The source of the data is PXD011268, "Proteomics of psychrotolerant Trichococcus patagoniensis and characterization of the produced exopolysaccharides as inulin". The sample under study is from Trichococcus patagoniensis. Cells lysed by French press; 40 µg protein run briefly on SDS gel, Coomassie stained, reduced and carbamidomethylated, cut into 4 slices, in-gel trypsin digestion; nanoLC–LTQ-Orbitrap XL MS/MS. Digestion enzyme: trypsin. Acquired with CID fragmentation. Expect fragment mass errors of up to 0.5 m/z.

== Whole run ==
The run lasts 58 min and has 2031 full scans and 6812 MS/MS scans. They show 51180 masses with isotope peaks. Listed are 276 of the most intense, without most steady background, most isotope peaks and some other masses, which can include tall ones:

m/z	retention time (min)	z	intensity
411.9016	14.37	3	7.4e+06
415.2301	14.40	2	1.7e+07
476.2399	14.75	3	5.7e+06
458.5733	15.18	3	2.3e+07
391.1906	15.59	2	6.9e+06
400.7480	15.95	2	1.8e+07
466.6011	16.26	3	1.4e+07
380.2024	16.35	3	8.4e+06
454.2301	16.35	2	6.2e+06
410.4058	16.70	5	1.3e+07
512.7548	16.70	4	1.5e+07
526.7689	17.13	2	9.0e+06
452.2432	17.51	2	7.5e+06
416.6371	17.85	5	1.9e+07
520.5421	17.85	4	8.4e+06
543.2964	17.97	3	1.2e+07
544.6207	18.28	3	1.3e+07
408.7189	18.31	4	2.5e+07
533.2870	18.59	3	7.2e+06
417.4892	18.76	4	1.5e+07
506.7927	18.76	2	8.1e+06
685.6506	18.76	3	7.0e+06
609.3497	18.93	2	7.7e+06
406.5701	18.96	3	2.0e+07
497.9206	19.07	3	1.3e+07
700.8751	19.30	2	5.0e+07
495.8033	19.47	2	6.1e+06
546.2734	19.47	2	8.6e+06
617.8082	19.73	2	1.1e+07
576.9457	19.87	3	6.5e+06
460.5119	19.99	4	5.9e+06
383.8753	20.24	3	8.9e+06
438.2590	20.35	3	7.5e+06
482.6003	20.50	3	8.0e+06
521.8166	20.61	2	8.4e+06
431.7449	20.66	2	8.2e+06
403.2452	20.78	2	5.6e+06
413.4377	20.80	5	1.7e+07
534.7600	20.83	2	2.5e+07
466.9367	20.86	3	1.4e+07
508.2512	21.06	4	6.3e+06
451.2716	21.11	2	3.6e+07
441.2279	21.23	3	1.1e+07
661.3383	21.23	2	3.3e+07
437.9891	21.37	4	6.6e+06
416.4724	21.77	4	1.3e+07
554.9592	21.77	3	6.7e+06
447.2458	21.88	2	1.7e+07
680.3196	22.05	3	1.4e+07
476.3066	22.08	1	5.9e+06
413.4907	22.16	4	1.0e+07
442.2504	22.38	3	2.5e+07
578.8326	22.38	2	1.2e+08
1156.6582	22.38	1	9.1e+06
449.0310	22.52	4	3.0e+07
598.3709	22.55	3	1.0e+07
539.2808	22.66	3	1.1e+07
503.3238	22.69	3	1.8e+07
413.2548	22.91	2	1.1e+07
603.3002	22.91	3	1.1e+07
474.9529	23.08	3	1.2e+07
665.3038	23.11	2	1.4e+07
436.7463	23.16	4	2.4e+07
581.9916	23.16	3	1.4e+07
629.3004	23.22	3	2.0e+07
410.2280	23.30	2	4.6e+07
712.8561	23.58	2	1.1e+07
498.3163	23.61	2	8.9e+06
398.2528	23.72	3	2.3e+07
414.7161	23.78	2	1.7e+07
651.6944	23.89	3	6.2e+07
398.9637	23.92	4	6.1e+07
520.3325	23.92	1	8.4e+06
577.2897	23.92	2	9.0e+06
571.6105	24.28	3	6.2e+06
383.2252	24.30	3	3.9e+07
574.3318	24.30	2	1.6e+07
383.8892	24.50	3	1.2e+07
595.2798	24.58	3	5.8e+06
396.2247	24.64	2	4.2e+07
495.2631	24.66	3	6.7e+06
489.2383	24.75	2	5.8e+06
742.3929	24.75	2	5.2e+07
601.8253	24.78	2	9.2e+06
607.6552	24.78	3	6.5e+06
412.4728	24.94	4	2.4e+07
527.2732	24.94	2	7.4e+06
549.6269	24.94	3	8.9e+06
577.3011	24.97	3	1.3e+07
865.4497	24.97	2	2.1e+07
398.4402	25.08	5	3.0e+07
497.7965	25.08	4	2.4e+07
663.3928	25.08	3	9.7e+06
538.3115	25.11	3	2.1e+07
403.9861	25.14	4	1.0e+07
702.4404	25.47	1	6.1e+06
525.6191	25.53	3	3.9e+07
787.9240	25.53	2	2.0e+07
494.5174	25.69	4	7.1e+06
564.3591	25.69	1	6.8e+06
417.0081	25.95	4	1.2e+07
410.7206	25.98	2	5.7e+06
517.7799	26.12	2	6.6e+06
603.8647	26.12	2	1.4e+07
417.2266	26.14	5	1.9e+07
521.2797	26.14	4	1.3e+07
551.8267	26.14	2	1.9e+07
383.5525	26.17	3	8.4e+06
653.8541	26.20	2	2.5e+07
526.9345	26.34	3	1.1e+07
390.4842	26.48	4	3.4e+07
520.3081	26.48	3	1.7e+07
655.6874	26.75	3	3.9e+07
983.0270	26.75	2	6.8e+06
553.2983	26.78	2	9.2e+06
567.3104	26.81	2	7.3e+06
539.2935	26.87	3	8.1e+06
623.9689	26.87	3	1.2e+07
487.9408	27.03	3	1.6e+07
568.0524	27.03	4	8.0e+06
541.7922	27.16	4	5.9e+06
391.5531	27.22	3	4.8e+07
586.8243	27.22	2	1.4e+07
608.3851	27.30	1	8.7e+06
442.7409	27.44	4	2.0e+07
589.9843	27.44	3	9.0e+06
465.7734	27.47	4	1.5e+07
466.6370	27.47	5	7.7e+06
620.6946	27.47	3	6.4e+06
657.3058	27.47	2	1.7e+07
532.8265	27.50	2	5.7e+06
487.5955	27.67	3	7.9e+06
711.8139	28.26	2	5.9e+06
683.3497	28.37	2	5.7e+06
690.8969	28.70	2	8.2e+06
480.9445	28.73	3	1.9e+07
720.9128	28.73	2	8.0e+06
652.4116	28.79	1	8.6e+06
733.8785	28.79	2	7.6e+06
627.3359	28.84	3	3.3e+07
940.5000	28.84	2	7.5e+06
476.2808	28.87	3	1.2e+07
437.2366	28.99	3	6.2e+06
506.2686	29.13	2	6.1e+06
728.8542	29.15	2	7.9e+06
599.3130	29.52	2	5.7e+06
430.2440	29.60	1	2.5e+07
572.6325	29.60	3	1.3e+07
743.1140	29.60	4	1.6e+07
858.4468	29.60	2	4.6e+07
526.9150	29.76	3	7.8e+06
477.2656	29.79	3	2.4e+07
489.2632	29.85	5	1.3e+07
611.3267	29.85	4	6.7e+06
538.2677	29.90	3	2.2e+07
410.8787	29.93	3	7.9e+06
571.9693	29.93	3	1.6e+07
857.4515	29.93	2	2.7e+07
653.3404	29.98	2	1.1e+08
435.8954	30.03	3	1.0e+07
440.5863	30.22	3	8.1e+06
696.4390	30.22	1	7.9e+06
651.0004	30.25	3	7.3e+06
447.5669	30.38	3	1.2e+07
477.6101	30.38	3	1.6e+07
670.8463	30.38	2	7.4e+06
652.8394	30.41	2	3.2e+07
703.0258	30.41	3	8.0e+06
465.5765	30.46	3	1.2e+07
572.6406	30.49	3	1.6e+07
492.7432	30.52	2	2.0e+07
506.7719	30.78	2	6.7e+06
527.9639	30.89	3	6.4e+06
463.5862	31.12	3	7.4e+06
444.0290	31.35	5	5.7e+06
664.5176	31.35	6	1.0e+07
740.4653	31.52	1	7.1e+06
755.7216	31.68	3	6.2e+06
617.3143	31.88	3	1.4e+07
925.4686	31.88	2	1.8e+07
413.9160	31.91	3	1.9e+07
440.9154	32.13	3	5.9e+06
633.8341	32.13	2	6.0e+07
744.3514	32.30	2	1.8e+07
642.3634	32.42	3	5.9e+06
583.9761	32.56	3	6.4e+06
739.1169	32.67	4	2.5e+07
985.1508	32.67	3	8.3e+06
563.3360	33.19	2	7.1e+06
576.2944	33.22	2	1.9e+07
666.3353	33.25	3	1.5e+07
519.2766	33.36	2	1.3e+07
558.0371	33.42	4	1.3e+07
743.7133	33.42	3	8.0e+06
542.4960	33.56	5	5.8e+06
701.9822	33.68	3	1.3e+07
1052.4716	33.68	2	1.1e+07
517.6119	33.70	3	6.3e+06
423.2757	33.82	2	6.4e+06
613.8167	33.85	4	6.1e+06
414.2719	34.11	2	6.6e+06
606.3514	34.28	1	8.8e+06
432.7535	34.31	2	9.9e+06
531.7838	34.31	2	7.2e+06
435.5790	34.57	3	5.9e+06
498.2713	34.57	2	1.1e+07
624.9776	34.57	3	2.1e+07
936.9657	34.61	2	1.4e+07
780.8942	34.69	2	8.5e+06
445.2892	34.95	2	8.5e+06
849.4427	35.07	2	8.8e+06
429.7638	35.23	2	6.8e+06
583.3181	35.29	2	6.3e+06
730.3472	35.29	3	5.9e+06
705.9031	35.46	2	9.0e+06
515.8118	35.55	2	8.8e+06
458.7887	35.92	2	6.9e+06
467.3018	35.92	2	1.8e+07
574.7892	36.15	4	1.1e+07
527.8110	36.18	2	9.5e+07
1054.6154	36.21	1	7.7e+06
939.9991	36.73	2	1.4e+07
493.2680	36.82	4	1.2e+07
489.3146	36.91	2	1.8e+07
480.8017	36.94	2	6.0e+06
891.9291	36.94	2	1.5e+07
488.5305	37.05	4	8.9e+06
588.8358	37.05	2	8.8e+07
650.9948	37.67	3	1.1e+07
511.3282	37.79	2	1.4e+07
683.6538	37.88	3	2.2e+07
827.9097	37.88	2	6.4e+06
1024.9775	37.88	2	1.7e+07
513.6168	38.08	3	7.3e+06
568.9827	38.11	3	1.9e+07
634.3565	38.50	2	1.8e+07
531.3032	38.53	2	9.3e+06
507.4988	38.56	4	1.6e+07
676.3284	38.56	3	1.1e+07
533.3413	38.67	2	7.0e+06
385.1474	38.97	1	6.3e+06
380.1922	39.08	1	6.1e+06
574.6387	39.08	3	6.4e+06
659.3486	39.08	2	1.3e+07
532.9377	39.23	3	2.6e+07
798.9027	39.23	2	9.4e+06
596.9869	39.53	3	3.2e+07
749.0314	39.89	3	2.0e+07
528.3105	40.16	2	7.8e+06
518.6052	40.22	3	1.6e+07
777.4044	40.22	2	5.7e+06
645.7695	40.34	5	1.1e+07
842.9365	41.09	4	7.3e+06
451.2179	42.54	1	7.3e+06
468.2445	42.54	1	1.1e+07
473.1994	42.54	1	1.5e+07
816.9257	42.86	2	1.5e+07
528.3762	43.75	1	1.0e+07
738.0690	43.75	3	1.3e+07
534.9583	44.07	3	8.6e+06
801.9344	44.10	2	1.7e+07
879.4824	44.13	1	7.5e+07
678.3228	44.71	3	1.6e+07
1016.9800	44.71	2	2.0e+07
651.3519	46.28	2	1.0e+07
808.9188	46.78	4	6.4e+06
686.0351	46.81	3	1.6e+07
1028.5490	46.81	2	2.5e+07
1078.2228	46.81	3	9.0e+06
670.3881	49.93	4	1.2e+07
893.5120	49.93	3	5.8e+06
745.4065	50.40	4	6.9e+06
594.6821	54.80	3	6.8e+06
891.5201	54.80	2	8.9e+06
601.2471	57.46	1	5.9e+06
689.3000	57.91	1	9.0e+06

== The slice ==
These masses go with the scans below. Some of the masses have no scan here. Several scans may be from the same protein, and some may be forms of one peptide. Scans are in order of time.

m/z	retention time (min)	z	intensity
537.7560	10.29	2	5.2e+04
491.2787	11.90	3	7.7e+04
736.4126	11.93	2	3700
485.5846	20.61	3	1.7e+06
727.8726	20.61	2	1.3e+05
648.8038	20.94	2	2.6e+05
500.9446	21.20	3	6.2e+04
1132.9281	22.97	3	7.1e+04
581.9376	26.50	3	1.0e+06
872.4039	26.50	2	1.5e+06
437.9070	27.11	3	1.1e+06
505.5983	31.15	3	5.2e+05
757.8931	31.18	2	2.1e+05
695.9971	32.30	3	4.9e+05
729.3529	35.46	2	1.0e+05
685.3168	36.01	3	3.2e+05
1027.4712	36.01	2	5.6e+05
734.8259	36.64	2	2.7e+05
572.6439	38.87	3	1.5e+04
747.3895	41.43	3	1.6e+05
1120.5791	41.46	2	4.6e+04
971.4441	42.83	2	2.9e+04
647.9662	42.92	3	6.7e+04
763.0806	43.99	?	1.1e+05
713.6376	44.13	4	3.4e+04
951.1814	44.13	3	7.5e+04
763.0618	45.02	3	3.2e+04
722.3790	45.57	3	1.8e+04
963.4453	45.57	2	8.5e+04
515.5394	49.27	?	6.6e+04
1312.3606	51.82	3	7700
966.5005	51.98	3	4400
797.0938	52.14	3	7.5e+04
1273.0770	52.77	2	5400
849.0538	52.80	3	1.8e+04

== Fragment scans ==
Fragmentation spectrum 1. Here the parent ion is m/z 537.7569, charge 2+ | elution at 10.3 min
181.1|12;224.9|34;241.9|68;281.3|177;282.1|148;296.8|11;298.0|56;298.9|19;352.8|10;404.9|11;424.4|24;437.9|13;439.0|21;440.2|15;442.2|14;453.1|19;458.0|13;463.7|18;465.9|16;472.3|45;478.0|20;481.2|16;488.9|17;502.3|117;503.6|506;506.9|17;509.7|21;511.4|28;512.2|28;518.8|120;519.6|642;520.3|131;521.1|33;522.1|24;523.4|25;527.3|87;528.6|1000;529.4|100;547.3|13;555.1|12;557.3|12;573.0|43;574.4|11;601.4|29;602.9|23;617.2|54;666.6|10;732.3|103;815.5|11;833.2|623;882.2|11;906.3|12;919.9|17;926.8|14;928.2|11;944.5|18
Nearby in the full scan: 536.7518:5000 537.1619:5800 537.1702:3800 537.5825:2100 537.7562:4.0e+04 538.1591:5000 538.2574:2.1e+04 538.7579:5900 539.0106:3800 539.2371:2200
Fragment assignments:
b2-NH3: 224.9
b2: 241.9
y8-H2O(2+): 472.3
y4: 502.3
precursor-H2O(2+): 528.6
b5: 573.0
y5: 617.2
y6: 732.3
y7: 833.2
Ranked matches:
  IQTDDPTER	near certain
Protein: Uncharacterized protein (C8U37_10199, A0A2T5IR23)

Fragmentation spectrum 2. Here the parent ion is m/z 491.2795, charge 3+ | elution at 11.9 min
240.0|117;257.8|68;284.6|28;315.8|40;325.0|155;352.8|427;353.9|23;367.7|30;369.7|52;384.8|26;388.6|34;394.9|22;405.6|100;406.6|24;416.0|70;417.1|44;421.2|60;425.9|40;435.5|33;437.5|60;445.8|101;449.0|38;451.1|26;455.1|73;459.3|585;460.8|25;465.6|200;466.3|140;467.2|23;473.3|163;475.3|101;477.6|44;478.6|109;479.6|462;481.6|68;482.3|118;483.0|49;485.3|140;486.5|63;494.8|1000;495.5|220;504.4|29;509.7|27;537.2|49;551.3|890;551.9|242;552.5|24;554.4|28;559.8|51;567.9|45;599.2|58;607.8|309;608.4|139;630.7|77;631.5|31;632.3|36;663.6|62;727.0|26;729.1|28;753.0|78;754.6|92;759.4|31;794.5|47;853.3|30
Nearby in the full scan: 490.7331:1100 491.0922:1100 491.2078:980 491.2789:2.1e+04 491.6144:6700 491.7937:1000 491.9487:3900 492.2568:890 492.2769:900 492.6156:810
Fragment assignments:
b2-H2O: 240.0
y11(3+): 405.6
y8(2+): 459.3
b4-H2O: 466.3
y9(2+): 494.8
y10(2+): 551.3
y11(2+): 607.8
y6: 759.4
Ranked matches:
  EQIIASAKKDNVR	near certain
Protein: Glutamine synthetase (C8U37_111101, A0A2T5IJL2)

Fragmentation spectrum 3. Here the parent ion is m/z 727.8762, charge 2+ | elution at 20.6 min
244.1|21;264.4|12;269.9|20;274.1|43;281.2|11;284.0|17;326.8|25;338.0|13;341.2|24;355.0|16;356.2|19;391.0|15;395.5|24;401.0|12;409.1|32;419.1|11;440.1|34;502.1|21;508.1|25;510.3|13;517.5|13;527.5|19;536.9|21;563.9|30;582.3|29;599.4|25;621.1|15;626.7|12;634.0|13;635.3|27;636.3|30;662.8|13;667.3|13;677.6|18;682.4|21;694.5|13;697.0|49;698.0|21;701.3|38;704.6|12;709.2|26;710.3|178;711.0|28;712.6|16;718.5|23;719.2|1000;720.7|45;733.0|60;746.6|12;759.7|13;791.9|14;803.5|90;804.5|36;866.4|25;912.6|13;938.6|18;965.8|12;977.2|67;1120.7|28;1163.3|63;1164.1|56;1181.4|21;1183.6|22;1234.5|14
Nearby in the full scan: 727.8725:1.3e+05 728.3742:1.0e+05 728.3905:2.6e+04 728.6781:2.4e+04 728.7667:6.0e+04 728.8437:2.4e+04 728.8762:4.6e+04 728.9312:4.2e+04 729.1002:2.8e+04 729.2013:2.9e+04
Fragment assignments:
b5-NH3: 635.3
b6: 709.2
precursor-H2O(2+): 719.2
y7: 803.5
y7+i: 804.5
b10: 1181.4
Ranked matches:
  QYFNVGTKNEVR	very likely
Protein: Oligopeptide transport system ATP-binding protein (C8U37_10838, A0A2T5IKX5)

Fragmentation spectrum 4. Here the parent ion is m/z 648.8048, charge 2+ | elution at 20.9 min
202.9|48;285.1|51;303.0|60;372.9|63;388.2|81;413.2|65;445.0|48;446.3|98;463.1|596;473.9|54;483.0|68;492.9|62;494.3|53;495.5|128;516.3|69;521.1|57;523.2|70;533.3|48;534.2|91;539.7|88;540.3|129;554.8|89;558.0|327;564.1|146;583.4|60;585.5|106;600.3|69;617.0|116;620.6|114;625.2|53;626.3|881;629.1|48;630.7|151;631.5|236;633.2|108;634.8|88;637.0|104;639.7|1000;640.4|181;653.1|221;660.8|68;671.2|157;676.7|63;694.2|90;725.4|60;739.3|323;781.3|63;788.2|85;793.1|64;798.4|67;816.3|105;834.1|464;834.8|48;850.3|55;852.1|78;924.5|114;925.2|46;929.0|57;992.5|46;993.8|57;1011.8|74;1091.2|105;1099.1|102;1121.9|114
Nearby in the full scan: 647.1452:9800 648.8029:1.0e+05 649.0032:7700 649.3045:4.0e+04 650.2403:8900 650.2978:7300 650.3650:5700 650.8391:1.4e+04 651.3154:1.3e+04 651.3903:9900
Fragment assignments:
y2-H2O: 285.1
y2: 303.0
b4: 372.9
y3: 463.1
y9-H2O(2+): 554.8
b6: 558.0
y9(2+): 564.1
y10(2+): 620.6
y4: 626.3
precursor-H2O(2+): 639.7
b7-H2O: 653.1
b7: 671.2
y5: 739.3
b8-H2O: 816.3
b8: 834.1
y6-NH3: 850.3
y7: 924.5
Ranked matches:
  GLDSGQLYC[+57.0215]QR	near certain
Protein: Uncharacterized protein (C8U37_10199, A0A2T5IR23)

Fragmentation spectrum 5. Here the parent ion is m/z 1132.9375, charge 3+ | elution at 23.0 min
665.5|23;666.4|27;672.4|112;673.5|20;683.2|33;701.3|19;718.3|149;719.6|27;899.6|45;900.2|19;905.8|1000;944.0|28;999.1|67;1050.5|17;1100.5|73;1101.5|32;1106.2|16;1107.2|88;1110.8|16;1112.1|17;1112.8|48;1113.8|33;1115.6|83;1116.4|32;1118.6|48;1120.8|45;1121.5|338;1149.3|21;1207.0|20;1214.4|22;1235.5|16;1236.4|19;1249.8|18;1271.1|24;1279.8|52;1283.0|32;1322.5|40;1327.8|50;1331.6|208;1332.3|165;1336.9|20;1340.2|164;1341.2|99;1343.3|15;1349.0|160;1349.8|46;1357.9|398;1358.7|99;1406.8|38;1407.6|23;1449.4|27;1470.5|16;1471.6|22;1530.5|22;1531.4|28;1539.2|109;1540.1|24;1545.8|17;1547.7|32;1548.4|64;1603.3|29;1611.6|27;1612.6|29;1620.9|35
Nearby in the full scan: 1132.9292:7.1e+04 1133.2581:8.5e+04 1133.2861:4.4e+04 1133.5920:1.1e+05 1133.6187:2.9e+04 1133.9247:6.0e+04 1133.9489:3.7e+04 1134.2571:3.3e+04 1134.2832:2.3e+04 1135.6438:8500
Fragment assignments: none made
Ranked matches: no confident match

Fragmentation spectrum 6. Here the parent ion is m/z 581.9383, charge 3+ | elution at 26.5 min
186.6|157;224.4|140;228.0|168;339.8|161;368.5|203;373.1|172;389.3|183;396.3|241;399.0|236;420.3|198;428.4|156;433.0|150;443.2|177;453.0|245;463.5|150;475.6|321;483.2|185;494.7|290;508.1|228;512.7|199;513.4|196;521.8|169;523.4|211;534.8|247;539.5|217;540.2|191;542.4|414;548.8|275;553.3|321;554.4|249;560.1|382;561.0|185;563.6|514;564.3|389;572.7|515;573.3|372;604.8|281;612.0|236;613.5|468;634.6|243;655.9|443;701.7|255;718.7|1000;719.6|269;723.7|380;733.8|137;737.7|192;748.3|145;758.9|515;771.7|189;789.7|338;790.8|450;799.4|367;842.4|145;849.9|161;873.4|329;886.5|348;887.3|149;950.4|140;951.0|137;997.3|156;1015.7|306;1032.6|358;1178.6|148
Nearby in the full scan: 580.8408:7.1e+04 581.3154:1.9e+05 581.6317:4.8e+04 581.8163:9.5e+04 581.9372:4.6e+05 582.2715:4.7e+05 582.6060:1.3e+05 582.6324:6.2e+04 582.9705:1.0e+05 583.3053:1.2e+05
Fragment assignments:
b4: 420.3
y8(2+): 513.4
y4: 523.4
y9(2+): 548.8
y10(2+): 613.5
y14(2+): 790.8
b14(2+): 799.4
Ranked matches:
  YANAVEAC[+57.0215]DNIQTFK	very likely
Protein: Glutamine synthetase (C8U37_111101, A0A2T5IJL2)

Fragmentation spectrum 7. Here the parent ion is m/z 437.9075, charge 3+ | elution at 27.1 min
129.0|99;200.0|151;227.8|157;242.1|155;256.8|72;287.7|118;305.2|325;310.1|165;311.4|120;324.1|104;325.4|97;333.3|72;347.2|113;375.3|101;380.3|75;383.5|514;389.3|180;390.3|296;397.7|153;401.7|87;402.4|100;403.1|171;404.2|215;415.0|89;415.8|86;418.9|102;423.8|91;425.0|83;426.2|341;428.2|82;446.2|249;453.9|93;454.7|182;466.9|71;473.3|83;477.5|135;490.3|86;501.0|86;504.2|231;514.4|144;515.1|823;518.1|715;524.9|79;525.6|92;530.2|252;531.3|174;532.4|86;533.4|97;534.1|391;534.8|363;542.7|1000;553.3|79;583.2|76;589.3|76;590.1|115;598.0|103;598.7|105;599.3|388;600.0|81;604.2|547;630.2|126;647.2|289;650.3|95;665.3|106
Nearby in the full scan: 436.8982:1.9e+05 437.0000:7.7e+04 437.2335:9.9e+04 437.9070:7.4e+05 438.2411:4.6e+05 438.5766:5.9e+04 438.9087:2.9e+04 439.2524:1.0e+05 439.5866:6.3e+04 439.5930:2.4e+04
Fragment assignments:
a2: 200.0
y3: 305.2
b5(2+) or y6-H2O(2+): 324.1
y6(2+): 333.3
b6(2+): 397.7
y4: 404.2
b7(2+): 454.7
b8(2+): 504.2
y5: 518.1
y9(2+): 542.7
b10(2+): 583.2
y10(2+): 599.3
b5: 647.2
y6: 665.3
Ranked matches:
  NLKQYFNVGTK	near certain
Protein: Oligopeptide transport system ATP-binding protein (C8U37_10838, A0A2T5IKX5)

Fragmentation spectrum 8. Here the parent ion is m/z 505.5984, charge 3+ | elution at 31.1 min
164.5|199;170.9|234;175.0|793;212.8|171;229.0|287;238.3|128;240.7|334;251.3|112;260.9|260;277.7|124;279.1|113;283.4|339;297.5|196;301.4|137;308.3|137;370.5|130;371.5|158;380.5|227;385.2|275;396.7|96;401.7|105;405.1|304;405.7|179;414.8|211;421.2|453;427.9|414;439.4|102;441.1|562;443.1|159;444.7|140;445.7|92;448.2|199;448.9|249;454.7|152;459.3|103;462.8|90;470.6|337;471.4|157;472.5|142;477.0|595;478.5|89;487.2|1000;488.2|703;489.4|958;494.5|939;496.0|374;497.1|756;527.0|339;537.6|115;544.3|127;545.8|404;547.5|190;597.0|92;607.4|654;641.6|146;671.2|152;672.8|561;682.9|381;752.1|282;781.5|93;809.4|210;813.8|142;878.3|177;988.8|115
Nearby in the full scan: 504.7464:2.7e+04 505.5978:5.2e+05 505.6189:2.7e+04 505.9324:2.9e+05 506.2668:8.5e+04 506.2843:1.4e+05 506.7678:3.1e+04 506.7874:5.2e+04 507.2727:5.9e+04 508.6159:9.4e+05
Fragment assignments:
b2: 170.9
y1: 175.0
b8(2+): 405.1
y3: 421.2
b4: 427.9
b9(2+): 454.7
y9(2+): 494.5
b5: 527.0
y10(2+): 544.3
b11(2+): 547.5
y5: 607.4
y12(2+): 672.8
b7: 752.1
b8: 809.4
Ranked matches:
  VAAWVPQGVDAVM[+15.9949]R	near certain
Protein: Uncharacterized protein (C8U37_10199, A0A2T5IR23)

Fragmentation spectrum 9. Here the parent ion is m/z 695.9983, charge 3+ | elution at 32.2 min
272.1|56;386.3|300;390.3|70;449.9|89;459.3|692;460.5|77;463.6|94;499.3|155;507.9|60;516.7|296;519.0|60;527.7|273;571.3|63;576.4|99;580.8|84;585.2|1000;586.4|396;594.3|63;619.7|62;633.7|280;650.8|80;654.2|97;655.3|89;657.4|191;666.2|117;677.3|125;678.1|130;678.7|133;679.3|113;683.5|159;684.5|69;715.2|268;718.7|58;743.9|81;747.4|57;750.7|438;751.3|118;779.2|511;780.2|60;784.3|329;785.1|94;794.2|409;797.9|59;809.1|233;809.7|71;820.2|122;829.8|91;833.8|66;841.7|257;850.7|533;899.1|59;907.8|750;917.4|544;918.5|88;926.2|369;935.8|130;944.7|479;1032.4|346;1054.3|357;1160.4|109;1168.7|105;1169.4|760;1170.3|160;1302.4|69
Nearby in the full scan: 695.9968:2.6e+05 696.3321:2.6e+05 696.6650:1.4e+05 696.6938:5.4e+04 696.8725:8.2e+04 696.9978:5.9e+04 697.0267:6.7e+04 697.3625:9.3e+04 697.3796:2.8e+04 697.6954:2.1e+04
Fragment assignments:
y2: 272.1
y3: 386.3
b6(2+): 390.3
y8(2+): 459.3
b7(2+): 463.6
y4: 499.3
y9-H2O(2+): 507.9
y9(2+): 516.7
b8(2+): 527.7
b9-H2O(2+): 576.4
y10(2+): 580.8
b9(2+): 585.2
b10(2+): 633.7
y11(2+): 654.2
y6: 657.4
b5: 666.2
b11(2+): 715.2
b12(2+): 750.7
b6: 779.2
b6+i: 780.2
y13(2+): 784.3
b13(2+): 794.2
y7: 820.2
b14-H2O(2+): 841.7
b14(2+): 850.7
b15(2+): 907.8
y8: 917.4
y8+i: 918.5
b7: 926.2
y9: 1032.4
b8: 1054.3
y10: 1160.4
b9: 1169.4
b9+i: 1170.3
Ranked matches:
  KDM[+15.9949]QM[+15.9949]IFQDPYASLNPR	near certain
Protein: Oligopeptide transport system ATP-binding protein (C8U37_10838, A0A2T5IKX5)

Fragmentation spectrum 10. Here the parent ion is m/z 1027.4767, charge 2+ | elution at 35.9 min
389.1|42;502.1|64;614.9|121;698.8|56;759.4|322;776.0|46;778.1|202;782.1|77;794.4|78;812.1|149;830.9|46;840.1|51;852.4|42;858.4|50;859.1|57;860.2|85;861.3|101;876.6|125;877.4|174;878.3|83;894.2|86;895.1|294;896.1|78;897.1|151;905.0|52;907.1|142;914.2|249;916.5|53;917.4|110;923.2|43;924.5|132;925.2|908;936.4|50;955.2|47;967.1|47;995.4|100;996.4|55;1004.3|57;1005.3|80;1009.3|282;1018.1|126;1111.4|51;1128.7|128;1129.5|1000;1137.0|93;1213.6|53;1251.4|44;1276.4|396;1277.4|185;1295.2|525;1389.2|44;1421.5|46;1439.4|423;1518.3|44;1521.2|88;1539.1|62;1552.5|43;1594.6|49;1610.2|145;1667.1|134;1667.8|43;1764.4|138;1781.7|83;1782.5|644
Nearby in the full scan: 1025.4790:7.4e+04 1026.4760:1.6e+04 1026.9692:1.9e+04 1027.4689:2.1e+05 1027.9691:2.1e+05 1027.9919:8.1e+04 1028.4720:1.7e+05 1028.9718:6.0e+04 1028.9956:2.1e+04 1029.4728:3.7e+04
Fragment assignments:
b4: 502.1
b5: 614.9
y7: 759.4
b6: 778.1
y8: 860.2
a7: 897.1
b7-H2O: 907.1
y16(2+): 914.2
y9: 917.4
b7: 925.2
b8-H2O: 1004.3
b8-NH3: 1005.3
precursor-H2O(2+): 1018.1
y11-H2O: 1111.4
y11: 1129.5
y12: 1276.4
b11: 1295.2
y13-H2O: 1421.5
y13: 1439.4
y14: 1552.5
b16-H2O: 1764.4
b16: 1782.5
Ranked matches:
  LIC[+57.0215]DIYM[+15.9949]PDGTPFAGDPR	near certain
Protein: Glutamine synthetase (C8U37_111101, A0A2T5IJL2)

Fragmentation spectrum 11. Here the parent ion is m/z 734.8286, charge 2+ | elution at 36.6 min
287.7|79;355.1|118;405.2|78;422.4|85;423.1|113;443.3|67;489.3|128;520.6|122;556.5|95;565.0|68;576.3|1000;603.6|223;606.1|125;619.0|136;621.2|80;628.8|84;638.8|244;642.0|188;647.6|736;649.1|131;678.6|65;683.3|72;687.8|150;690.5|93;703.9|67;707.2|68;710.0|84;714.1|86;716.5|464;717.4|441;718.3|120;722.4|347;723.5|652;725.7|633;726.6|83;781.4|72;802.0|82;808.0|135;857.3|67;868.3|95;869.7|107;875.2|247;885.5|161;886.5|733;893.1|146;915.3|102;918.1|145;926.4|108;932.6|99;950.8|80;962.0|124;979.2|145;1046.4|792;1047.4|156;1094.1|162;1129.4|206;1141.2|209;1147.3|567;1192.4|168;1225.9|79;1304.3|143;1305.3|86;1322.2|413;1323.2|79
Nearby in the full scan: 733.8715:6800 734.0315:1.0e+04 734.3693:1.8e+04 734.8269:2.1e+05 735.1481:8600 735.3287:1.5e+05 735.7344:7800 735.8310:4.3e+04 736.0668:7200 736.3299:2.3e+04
Fragment assignments:
b4-H2O: 405.2
b4: 423.1
y4: 489.3
b5-H2O: 565.0
y5: 576.3
y10(2+): 647.6
y6: 723.5
precursor-H2O(2+): 725.7
y7-H2O: 868.3
b7-H2O: 875.2
y7: 886.5
b7: 893.1
y8: 1046.4
y8+i: 1047.4
b9: 1094.1
y9-H2O: 1129.4
y9: 1147.3
b10-NH3: 1192.4
b11-H2O: 1304.3
b11-H2O+i: 1305.3
b11: 1322.2
b11+i: 1323.2
Ranked matches:
  SSFTC[+57.0215]YFSNDLK	near certain
Protein: Uncharacterized protein (C8U37_10199, A0A2T5IR23)

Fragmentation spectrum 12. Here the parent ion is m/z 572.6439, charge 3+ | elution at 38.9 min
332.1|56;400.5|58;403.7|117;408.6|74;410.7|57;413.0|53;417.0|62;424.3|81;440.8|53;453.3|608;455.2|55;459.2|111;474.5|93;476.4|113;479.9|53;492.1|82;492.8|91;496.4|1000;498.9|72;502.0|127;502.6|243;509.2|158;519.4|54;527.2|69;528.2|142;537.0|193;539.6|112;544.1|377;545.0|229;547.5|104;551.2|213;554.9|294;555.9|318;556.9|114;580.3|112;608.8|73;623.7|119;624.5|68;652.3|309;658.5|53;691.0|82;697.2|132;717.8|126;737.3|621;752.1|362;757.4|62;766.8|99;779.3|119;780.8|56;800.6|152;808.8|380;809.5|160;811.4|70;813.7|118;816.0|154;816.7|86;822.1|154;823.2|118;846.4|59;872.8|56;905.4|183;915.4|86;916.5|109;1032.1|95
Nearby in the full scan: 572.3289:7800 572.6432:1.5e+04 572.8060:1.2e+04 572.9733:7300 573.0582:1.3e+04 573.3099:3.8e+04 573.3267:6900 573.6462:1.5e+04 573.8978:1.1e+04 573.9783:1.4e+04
Fragment assignments: none made
Ranked matches: none found

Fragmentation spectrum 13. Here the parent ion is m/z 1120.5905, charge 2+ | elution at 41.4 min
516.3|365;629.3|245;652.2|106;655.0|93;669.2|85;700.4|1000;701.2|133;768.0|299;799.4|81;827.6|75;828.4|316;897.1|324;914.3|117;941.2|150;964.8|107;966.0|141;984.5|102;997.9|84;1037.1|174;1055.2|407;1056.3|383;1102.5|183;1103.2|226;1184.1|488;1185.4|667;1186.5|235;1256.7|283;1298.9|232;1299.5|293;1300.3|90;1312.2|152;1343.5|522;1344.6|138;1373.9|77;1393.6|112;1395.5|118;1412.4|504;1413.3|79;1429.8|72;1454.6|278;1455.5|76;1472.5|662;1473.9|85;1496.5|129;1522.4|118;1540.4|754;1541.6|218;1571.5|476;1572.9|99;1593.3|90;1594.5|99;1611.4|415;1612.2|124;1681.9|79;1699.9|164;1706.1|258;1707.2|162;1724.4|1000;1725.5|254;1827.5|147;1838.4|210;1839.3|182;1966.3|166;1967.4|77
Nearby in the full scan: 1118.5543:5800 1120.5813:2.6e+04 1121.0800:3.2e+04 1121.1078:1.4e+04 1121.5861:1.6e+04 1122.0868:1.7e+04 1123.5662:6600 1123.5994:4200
Fragment assignments:
y4: 516.3
y5: 629.3
b6-NH3: 652.2
b6: 669.2
y6: 700.4
b7: 768.0
y7: 828.4
b8: 897.1
y16(2+): 914.3
y8: 941.2
b10-H2O: 1037.1
b10: 1055.2
b11: 1184.1
y10: 1185.4
y10+i: 1186.5
b12: 1299.5
y12: 1343.5
y12+i: 1344.6
b13-NH3: 1395.5
b13: 1412.4
b13+i: 1413.3
y13: 1472.5
b14-H2O: 1522.4
b14: 1540.4
y14: 1571.5
b15-NH3: 1594.5
b15: 1611.4
b16: 1724.4
b16+i: 1725.5
y16: 1827.5
Ranked matches:
  IDALQQVESAEDLQALNQVR	near certain
Protein: Phenylalanine--tRNA ligase alpha subunit (pheS, A0A2T5IKL1)

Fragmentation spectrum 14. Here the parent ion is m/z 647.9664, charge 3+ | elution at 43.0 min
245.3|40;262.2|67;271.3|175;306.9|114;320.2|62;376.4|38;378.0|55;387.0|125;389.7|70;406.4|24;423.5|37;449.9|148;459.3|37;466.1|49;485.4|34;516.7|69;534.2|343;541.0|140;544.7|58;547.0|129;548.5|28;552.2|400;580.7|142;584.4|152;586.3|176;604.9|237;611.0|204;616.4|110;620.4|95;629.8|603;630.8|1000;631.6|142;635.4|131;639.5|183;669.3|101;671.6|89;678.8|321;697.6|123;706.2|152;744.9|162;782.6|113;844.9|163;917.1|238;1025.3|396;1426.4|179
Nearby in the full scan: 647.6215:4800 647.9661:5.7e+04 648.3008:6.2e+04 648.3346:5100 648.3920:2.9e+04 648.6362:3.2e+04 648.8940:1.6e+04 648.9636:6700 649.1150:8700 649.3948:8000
Fragment assignments:
y8(2+): 459.3
y9(2+): 516.7
y10(2+): 580.7
y5: 586.3
b5: 635.4
b11(2+): 678.8
b8: 1025.3
Ranked matches:
  DMQM[+15.9949]IFQDPYASLNPR	toss-up
  DM[+15.9949]QMIFQDPYASLNPR	toss-up
The doubt is over which residue is modified.
Protein: Oligopeptide transport system ATP-binding protein (C8U37_10838, A0A2T5IKX5)

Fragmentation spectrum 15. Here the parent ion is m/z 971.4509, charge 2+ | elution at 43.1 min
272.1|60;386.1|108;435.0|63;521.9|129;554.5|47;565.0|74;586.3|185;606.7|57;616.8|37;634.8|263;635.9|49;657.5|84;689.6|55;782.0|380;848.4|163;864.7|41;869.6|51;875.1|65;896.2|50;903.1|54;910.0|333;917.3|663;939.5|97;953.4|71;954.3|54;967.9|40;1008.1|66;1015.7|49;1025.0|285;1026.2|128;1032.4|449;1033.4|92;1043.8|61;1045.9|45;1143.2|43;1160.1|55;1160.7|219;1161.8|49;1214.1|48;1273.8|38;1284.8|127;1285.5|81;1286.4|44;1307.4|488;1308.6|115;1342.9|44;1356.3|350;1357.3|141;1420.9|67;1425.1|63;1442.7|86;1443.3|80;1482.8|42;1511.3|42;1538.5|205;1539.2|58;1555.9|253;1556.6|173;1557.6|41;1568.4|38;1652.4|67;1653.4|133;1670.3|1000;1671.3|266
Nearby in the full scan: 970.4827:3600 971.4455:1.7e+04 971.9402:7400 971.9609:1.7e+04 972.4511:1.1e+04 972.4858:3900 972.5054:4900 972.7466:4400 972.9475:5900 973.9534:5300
Against scan 9, this peptide measures about 144.09 Da lighter. Recurring here: scan 9's y2, y3, y8 and y9. Moved by the same mass: scan 9's b5 to 521.9 (b4 here), b6 to 634.8 (b5 here), b7 to 782.0 (b6 here), b8 to 910.0 (b7 here), b9 to 1025.0 (b8 here).
Fragment assignments:
y2: 272.1
y3: 386.1
b4: 521.9
y5: 586.3
b5-H2O: 616.8
b5: 634.8
b5+i: 635.9
b6: 782.0
y14(2+): 848.4
b7: 910.0
y8: 917.3
b8-NH3: 1008.1
b8: 1025.0
b8+i: 1026.2
y9: 1032.4
y9+i: 1033.4
y10-NH3: 1143.2
y11: 1307.4
y11+i: 1308.6
b11: 1356.3
b11+i: 1357.3
b12: 1443.3
b13-H2O: 1538.5
b13: 1556.6
b13+i: 1557.6
b14-H2O: 1652.4
b14-NH3: 1653.4
b14: 1670.3
b14+i: 1671.3
Ranked matches:
  DMQM[+15.9949]IFQDPYASLNPR	very likely
  DM[+15.9949]QMIFQDPYASLNPR	long shot
The doubt is over which residue is modified.
Protein: Oligopeptide transport system ATP-binding protein (C8U37_10838, A0A2T5IKX5)

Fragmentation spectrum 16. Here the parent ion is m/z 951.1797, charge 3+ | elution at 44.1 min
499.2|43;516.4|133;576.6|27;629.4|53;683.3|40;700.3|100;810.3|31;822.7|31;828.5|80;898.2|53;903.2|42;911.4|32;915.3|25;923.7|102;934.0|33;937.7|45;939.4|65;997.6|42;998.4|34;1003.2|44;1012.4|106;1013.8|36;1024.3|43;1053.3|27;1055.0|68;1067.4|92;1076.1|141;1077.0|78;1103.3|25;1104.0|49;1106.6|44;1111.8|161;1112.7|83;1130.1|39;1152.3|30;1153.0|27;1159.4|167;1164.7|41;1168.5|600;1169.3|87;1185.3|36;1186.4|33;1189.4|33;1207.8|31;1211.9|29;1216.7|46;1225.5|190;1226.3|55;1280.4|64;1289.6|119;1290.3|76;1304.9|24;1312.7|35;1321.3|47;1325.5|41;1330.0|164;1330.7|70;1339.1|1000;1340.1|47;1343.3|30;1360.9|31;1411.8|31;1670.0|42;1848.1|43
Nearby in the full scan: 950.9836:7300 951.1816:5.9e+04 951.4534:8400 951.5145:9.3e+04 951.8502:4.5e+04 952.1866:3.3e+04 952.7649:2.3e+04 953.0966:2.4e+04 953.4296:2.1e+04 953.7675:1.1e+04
Against scan 13, the neutral mass is about 611.35 Da heavier. Recurring here: scan 13's y4, y5, y6 and y7.
Fragment assignments:
y4-NH3: 499.2
y4: 516.4
y5: 629.4
y6-NH3: 683.3
y6: 700.3
y7: 828.5
b8: 911.4
y8-H2O: 923.7
b18(2+): 1012.4
b19-H2O(2+): 1067.4
y20-H2O(2+) or b20(2+): 1111.8
b21-H2O(2+): 1159.4
b21(2+): 1168.5
b22(2+): 1225.5
b23(2+): 1289.6
b24(2+): 1339.1
Ranked matches:
  LQTLRIDALQQVESAEDLQALNQVR	near certain
Protein: Phenylalanine--tRNA ligase alpha subunit (pheS, A0A2T5IKL1)

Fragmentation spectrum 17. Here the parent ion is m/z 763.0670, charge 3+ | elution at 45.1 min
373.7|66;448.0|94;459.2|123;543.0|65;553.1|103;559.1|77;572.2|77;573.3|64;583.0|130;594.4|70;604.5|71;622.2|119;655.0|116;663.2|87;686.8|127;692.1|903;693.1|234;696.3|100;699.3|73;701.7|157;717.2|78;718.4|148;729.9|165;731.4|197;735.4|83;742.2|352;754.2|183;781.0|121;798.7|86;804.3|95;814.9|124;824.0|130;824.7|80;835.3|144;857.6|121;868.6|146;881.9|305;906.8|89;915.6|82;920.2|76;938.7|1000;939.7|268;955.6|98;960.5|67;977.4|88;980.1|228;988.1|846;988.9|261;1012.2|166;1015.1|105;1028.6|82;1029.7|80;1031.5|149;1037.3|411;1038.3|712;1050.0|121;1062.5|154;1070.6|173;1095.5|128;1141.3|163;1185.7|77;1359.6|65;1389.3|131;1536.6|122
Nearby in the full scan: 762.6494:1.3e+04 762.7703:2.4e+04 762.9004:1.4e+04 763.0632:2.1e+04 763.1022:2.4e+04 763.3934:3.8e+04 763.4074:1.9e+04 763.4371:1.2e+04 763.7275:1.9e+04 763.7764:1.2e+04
Fragment assignments:
y6: 604.5
b6: 699.3
b14(2+): 742.2
y8: 804.3
y10: 960.5
y20(2+): 1037.3
Ranked matches:
  ITLEEIEALEADGVISGGM[+15.9949]VPK	very likely
Protein: Acetylglutamate kinase (argB, A0A2T5IIK5)

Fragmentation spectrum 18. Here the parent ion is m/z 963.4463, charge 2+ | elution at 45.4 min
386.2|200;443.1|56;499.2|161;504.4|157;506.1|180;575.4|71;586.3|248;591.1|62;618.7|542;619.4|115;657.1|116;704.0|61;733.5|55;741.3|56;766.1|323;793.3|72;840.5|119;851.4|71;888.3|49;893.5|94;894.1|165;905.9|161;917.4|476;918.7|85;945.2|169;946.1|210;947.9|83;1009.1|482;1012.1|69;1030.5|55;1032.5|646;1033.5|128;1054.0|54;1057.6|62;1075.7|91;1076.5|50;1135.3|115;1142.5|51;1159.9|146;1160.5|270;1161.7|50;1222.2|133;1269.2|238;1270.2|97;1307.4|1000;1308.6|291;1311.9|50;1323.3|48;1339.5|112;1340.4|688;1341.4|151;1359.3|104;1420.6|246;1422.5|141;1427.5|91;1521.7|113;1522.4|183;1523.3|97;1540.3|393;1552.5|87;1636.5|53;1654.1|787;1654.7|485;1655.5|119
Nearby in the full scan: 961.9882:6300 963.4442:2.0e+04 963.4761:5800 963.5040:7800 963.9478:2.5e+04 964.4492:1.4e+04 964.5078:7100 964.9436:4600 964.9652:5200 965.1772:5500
Compared with scan 15, this peptide measures about 16.01 Da lighter. Recurring here: scan 15's y3, y5, y8, y9 and y11. Shifted by that mass: that scan's b4 to 506.1, b6 to 766.1, b7 to 894.1, b8 to 1009.1, b11 to 1340.4.
Fragment assignments:
y3: 386.2
y4: 499.2
b4: 506.1
y5: 586.3
a5: 591.1
b5: 619.4
y6: 657.1
b6: 766.1
y14(2+): 840.5
b7: 894.1
y15(2+): 905.9
y8: 917.4
b8: 1009.1
y9: 1032.5
y9+i: 1033.5
y10-H2O: 1142.5
y10: 1160.5
y10+i: 1161.7
b10: 1269.2
b10+i: 1270.2
y11: 1307.4
b11-NH3: 1323.3
b11: 1340.4
b11+i: 1341.4
y12: 1420.6
b12: 1427.5
b13-H2O: 1522.4
b13-H2O+i: 1523.3
b13: 1540.3
b14-H2O: 1636.5
b14: 1654.7
b14+i: 1655.5
Ranked matches:
  DMQMIFQDPYASLNPR	near certain
Protein: Oligopeptide transport system ATP-binding protein (C8U37_10838, A0A2T5IKX5)

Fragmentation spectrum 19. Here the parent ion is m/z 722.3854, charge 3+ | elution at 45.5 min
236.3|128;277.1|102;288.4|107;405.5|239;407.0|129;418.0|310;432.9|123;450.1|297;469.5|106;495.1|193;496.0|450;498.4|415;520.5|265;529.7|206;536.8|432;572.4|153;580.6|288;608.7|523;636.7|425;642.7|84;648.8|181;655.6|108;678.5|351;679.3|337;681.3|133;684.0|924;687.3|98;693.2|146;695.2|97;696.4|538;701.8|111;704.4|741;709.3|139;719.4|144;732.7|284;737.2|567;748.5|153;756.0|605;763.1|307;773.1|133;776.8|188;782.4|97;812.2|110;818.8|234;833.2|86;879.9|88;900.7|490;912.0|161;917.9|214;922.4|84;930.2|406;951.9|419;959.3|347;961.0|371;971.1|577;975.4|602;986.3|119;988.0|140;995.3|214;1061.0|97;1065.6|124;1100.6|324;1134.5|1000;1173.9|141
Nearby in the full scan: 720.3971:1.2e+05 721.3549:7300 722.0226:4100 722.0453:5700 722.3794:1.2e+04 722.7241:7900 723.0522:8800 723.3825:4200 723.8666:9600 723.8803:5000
Fragment assignments: none made
Ranked matches: no confident match

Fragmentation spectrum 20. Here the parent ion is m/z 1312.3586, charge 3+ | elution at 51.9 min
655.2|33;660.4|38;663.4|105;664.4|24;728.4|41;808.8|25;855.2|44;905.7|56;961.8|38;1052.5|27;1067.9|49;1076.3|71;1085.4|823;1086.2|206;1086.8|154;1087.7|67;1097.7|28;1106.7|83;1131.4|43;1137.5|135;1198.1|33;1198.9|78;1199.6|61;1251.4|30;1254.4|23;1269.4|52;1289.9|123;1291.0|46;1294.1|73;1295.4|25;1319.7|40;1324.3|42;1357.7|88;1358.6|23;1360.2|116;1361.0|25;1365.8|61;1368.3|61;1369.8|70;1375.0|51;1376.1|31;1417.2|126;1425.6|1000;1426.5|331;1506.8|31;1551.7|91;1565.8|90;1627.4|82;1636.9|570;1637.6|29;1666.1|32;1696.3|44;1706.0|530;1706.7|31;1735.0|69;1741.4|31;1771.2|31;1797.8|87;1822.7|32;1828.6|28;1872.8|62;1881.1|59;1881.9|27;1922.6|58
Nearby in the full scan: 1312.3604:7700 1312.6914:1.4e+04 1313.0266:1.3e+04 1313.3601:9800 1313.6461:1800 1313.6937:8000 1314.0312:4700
Fragment assignments:
y5: 663.4
y5+i: 664.4
y9: 1085.4
y30(3+): 1137.5
b23(2+): 1289.9
b25-H2O(2+): 1360.2
b26-NH3(2+) or b26-H2O(2+): 1417.2
b26(2+): 1425.6
y14-NH3: 1565.8
b30(2+): 1636.9
b32(2+): 1735.0
y32(2+): 1797.8
b17: 1872.8
b34(2+): 1881.1
Ranked matches:
  LVELAPADDVYNKPLHPYTESLLSAIPLPDPVYER	very likely
Protein: Oligopeptide transport system ATP-binding protein (C8U37_10838, A0A2T5IKX5)

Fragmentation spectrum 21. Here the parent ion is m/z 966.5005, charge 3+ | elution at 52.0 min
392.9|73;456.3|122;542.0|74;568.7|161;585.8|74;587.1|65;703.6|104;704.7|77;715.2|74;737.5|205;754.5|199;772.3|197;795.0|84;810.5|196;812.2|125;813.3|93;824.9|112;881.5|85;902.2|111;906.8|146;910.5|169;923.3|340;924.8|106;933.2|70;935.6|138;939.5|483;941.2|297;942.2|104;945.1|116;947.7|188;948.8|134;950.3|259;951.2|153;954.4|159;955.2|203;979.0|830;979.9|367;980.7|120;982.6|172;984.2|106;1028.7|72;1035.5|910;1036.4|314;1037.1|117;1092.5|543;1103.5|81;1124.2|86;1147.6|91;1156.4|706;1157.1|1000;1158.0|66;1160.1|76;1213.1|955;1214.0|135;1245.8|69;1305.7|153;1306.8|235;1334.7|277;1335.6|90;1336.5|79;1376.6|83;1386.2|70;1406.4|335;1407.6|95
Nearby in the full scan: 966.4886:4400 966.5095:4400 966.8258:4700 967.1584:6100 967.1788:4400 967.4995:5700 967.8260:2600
Fragment assignments:
b6: 715.2
b14-H2O(2+): 737.5
y14(2+): 772.3
b15(2+): 795.0
b7-H2O: 810.5
y19(2+): 979.0
y20(2+): 1035.5
y21(2+): 1092.5
y22-H2O(2+): 1147.6
y22(2+): 1157.1
y23(2+): 1213.1
y25(2+): 1334.7
y13: 1406.4
Ranked matches:
  QTGWIEILGSGIVHPNVLEM[+15.9949]SGIDSTK	near certain
Protein: Phenylalanine--tRNA ligase alpha subunit (pheS, A0A2T5IKL1)

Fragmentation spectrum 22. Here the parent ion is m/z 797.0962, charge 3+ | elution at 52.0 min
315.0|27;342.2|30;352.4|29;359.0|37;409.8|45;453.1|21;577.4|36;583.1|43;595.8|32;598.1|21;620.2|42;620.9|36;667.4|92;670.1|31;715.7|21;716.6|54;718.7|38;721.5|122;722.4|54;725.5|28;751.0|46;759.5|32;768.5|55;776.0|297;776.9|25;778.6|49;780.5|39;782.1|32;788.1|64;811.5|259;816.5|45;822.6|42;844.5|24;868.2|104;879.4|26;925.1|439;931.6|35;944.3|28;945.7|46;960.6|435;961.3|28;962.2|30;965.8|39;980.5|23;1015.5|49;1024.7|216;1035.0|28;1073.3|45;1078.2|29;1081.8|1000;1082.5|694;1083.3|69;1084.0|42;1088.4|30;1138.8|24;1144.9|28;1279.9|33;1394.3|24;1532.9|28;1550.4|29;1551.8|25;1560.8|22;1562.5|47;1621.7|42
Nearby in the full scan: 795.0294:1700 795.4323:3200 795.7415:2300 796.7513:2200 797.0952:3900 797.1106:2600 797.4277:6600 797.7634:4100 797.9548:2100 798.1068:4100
Fragment assignments:
b3: 342.2
b7: 768.5
y13(2+) or b15-H2O(2+): 776.0
y14(2+): 811.5
y15(2+): 868.2
y16(2+): 925.1
y17(2+): 960.6
y18(2+): 1024.7
y19(2+): 1081.8
y20(2+): 1138.8
y14: 1621.7
Ranked matches:
  LLDQANIAAVTDELTQIYNKR	near certain
Protein: Diguanylate cyclase (GGDEF)-like protein (C8U37_10688, A0A2T5IMG5)

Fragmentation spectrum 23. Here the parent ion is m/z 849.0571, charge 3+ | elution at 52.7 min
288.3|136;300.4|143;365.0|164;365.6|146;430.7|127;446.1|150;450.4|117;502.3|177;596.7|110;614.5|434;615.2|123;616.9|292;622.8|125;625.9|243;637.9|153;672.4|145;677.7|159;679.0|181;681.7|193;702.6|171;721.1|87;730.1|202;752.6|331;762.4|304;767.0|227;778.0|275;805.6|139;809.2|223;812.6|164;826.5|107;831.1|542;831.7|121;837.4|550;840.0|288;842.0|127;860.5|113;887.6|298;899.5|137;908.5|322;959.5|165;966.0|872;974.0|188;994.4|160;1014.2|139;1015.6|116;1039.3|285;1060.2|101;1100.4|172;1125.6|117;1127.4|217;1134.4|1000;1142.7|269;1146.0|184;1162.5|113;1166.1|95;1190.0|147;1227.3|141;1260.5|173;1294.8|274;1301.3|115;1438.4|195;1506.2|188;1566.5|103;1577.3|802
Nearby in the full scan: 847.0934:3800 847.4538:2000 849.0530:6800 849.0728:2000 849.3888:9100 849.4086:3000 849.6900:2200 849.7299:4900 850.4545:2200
Fragment assignments:
y3: 365.0
b11(2+): 616.9
b6: 730.1
y17(2+): 908.5
y18(2+): 966.0
b8: 974.0
y9: 1039.3
b21(2+): 1134.4
b14: 1506.2
b15: 1577.3
Ranked matches:
  IDSWLDPFGDSTGDAYQLAQSMK	very likely
Protein: Rod shape determining protein RodA (C8U37_1122, A0A2T5IIR6)

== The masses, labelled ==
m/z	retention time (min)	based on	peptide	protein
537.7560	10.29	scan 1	IQTDDPTER	Uncharacterized protein (A0A2T5IR23)
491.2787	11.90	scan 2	EQIIASAKKDNVR	Glutamine synthetase (A0A2T5IJL2)
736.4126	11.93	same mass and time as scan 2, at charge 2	EQIIASAKKDNVR	Glutamine synthetase (A0A2T5IJL2)
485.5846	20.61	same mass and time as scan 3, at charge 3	QYFNVGTKNEVR	Oligopeptide transport system ATP-binding protein (A0A2T5IKX5)
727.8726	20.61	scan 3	QYFNVGTKNEVR	Oligopeptide transport system ATP-binding protein (A0A2T5IKX5)
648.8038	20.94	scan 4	GLDSGQLYC[+57.0215]QR	Uncharacterized protein (A0A2T5IR23)
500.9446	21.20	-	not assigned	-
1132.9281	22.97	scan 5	not assigned	-
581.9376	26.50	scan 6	YANAVEAC[+57.0215]DNIQTFK	Glutamine synthetase (A0A2T5IJL2)
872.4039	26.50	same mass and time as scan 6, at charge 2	YANAVEAC[+57.0215]DNIQTFK	Glutamine synthetase (A0A2T5IJL2)
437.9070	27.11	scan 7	NLKQYFNVGTK	Oligopeptide transport system ATP-binding protein (A0A2T5IKX5)
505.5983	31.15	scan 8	VAAWVPQGVDAVM[+15.9949]R	Uncharacterized protein (A0A2T5IR23)
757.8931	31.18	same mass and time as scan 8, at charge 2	VAAWVPQGVDAVM[+15.9949]R	Uncharacterized protein (A0A2T5IR23)
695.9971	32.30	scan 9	KDM[+15.9949]QM[+15.9949]IFQDPYASLNPR	Oligopeptide transport system ATP-binding protein (A0A2T5IKX5)
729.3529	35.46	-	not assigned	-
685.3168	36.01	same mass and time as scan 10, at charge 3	LIC[+57.0215]DIYM[+15.9949]PDGTPFAGDPR	Glutamine synthetase (A0A2T5IJL2)
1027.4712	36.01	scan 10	LIC[+57.0215]DIYM[+15.9949]PDGTPFAGDPR	Glutamine synthetase (A0A2T5IJL2)
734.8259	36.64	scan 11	SSFTC[+57.0215]YFSNDLK	Uncharacterized protein (A0A2T5IR23)
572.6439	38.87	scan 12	not assigned	-
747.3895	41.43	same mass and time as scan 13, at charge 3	IDALQQVESAEDLQALNQVR	pheS
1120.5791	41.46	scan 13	IDALQQVESAEDLQALNQVR	pheS
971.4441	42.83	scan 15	DMQM[+15.9949]IFQDPYASLNPR (site uncertain)	Oligopeptide transport system ATP-binding protein (A0A2T5IKX5)
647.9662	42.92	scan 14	DMQM[+15.9949]IFQDPYASLNPR (site uncertain)	Oligopeptide transport system ATP-binding protein (A0A2T5IKX5)
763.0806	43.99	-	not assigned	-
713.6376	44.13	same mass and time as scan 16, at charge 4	LQTLRIDALQQVESAEDLQALNQVR	pheS
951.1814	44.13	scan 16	LQTLRIDALQQVESAEDLQALNQVR	pheS
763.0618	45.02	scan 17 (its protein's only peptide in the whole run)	ITLEEIEALEADGVISGGM[+15.9949]VPK	argB (rests on one peptide)
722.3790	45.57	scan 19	not assigned	-
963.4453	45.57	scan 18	DMQMIFQDPYASLNPR	Oligopeptide transport system ATP-binding protein (A0A2T5IKX5)
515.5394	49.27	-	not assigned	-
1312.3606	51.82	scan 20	LVELAPADDVYNKPLHPYTESLLSAIPLPDPVYER	Oligopeptide transport system ATP-binding protein (A0A2T5IKX5)
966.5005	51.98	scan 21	QTGWIEILGSGIVHPNVLEM[+15.9949]SGIDSTK	pheS
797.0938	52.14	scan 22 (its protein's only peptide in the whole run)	LLDQANIAAVTDELTQIYNKR	Diguanylate cyclase (GGDEF)-like protein (A0A2T5IMG5) (rests on one peptide)
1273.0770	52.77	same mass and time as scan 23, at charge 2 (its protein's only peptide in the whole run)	IDSWLDPFGDSTGDAYQLAQSMK	Rod shape determining protein RodA (A0A2T5IIR6) (rests on one peptide)
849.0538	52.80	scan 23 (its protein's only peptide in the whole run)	IDSWLDPFGDSTGDAYQLAQSMK	Rod shape determining protein RodA (A0A2T5IIR6) (rests on one peptide)

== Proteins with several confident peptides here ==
- Scans 1, 4, 8 and 11: 4 peptides of Uncharacterized protein (C8U37_10199, A0A2T5IR23). These scans cover residues 19-27, 38-48, 283-294 and 358-371 of its 375 residues.
- Scans 2, 6 and 10: 3 peptides of Glutamine synthetase (C8U37_111101, A0A2T5IJL2). These scans cover residues 7-19, 92-109 and 201-215 of its 444 residues.
- Scans 3, 7, 9, 14, 15, 18 and 20: 5 peptides of Oligopeptide transport system ATP-binding protein (C8U37_10838, A0A2T5IKX5). These scans cover residues 15-29, 93-109 and 235-269 of its 314 residues.
- Scans 13, 16 and 21: 3 peptides of Phenylalanine--tRNA ligase alpha subunit (pheS, A0A2T5IKL1). These scans cover residues 7-31 and 281-307 of its 348 residues.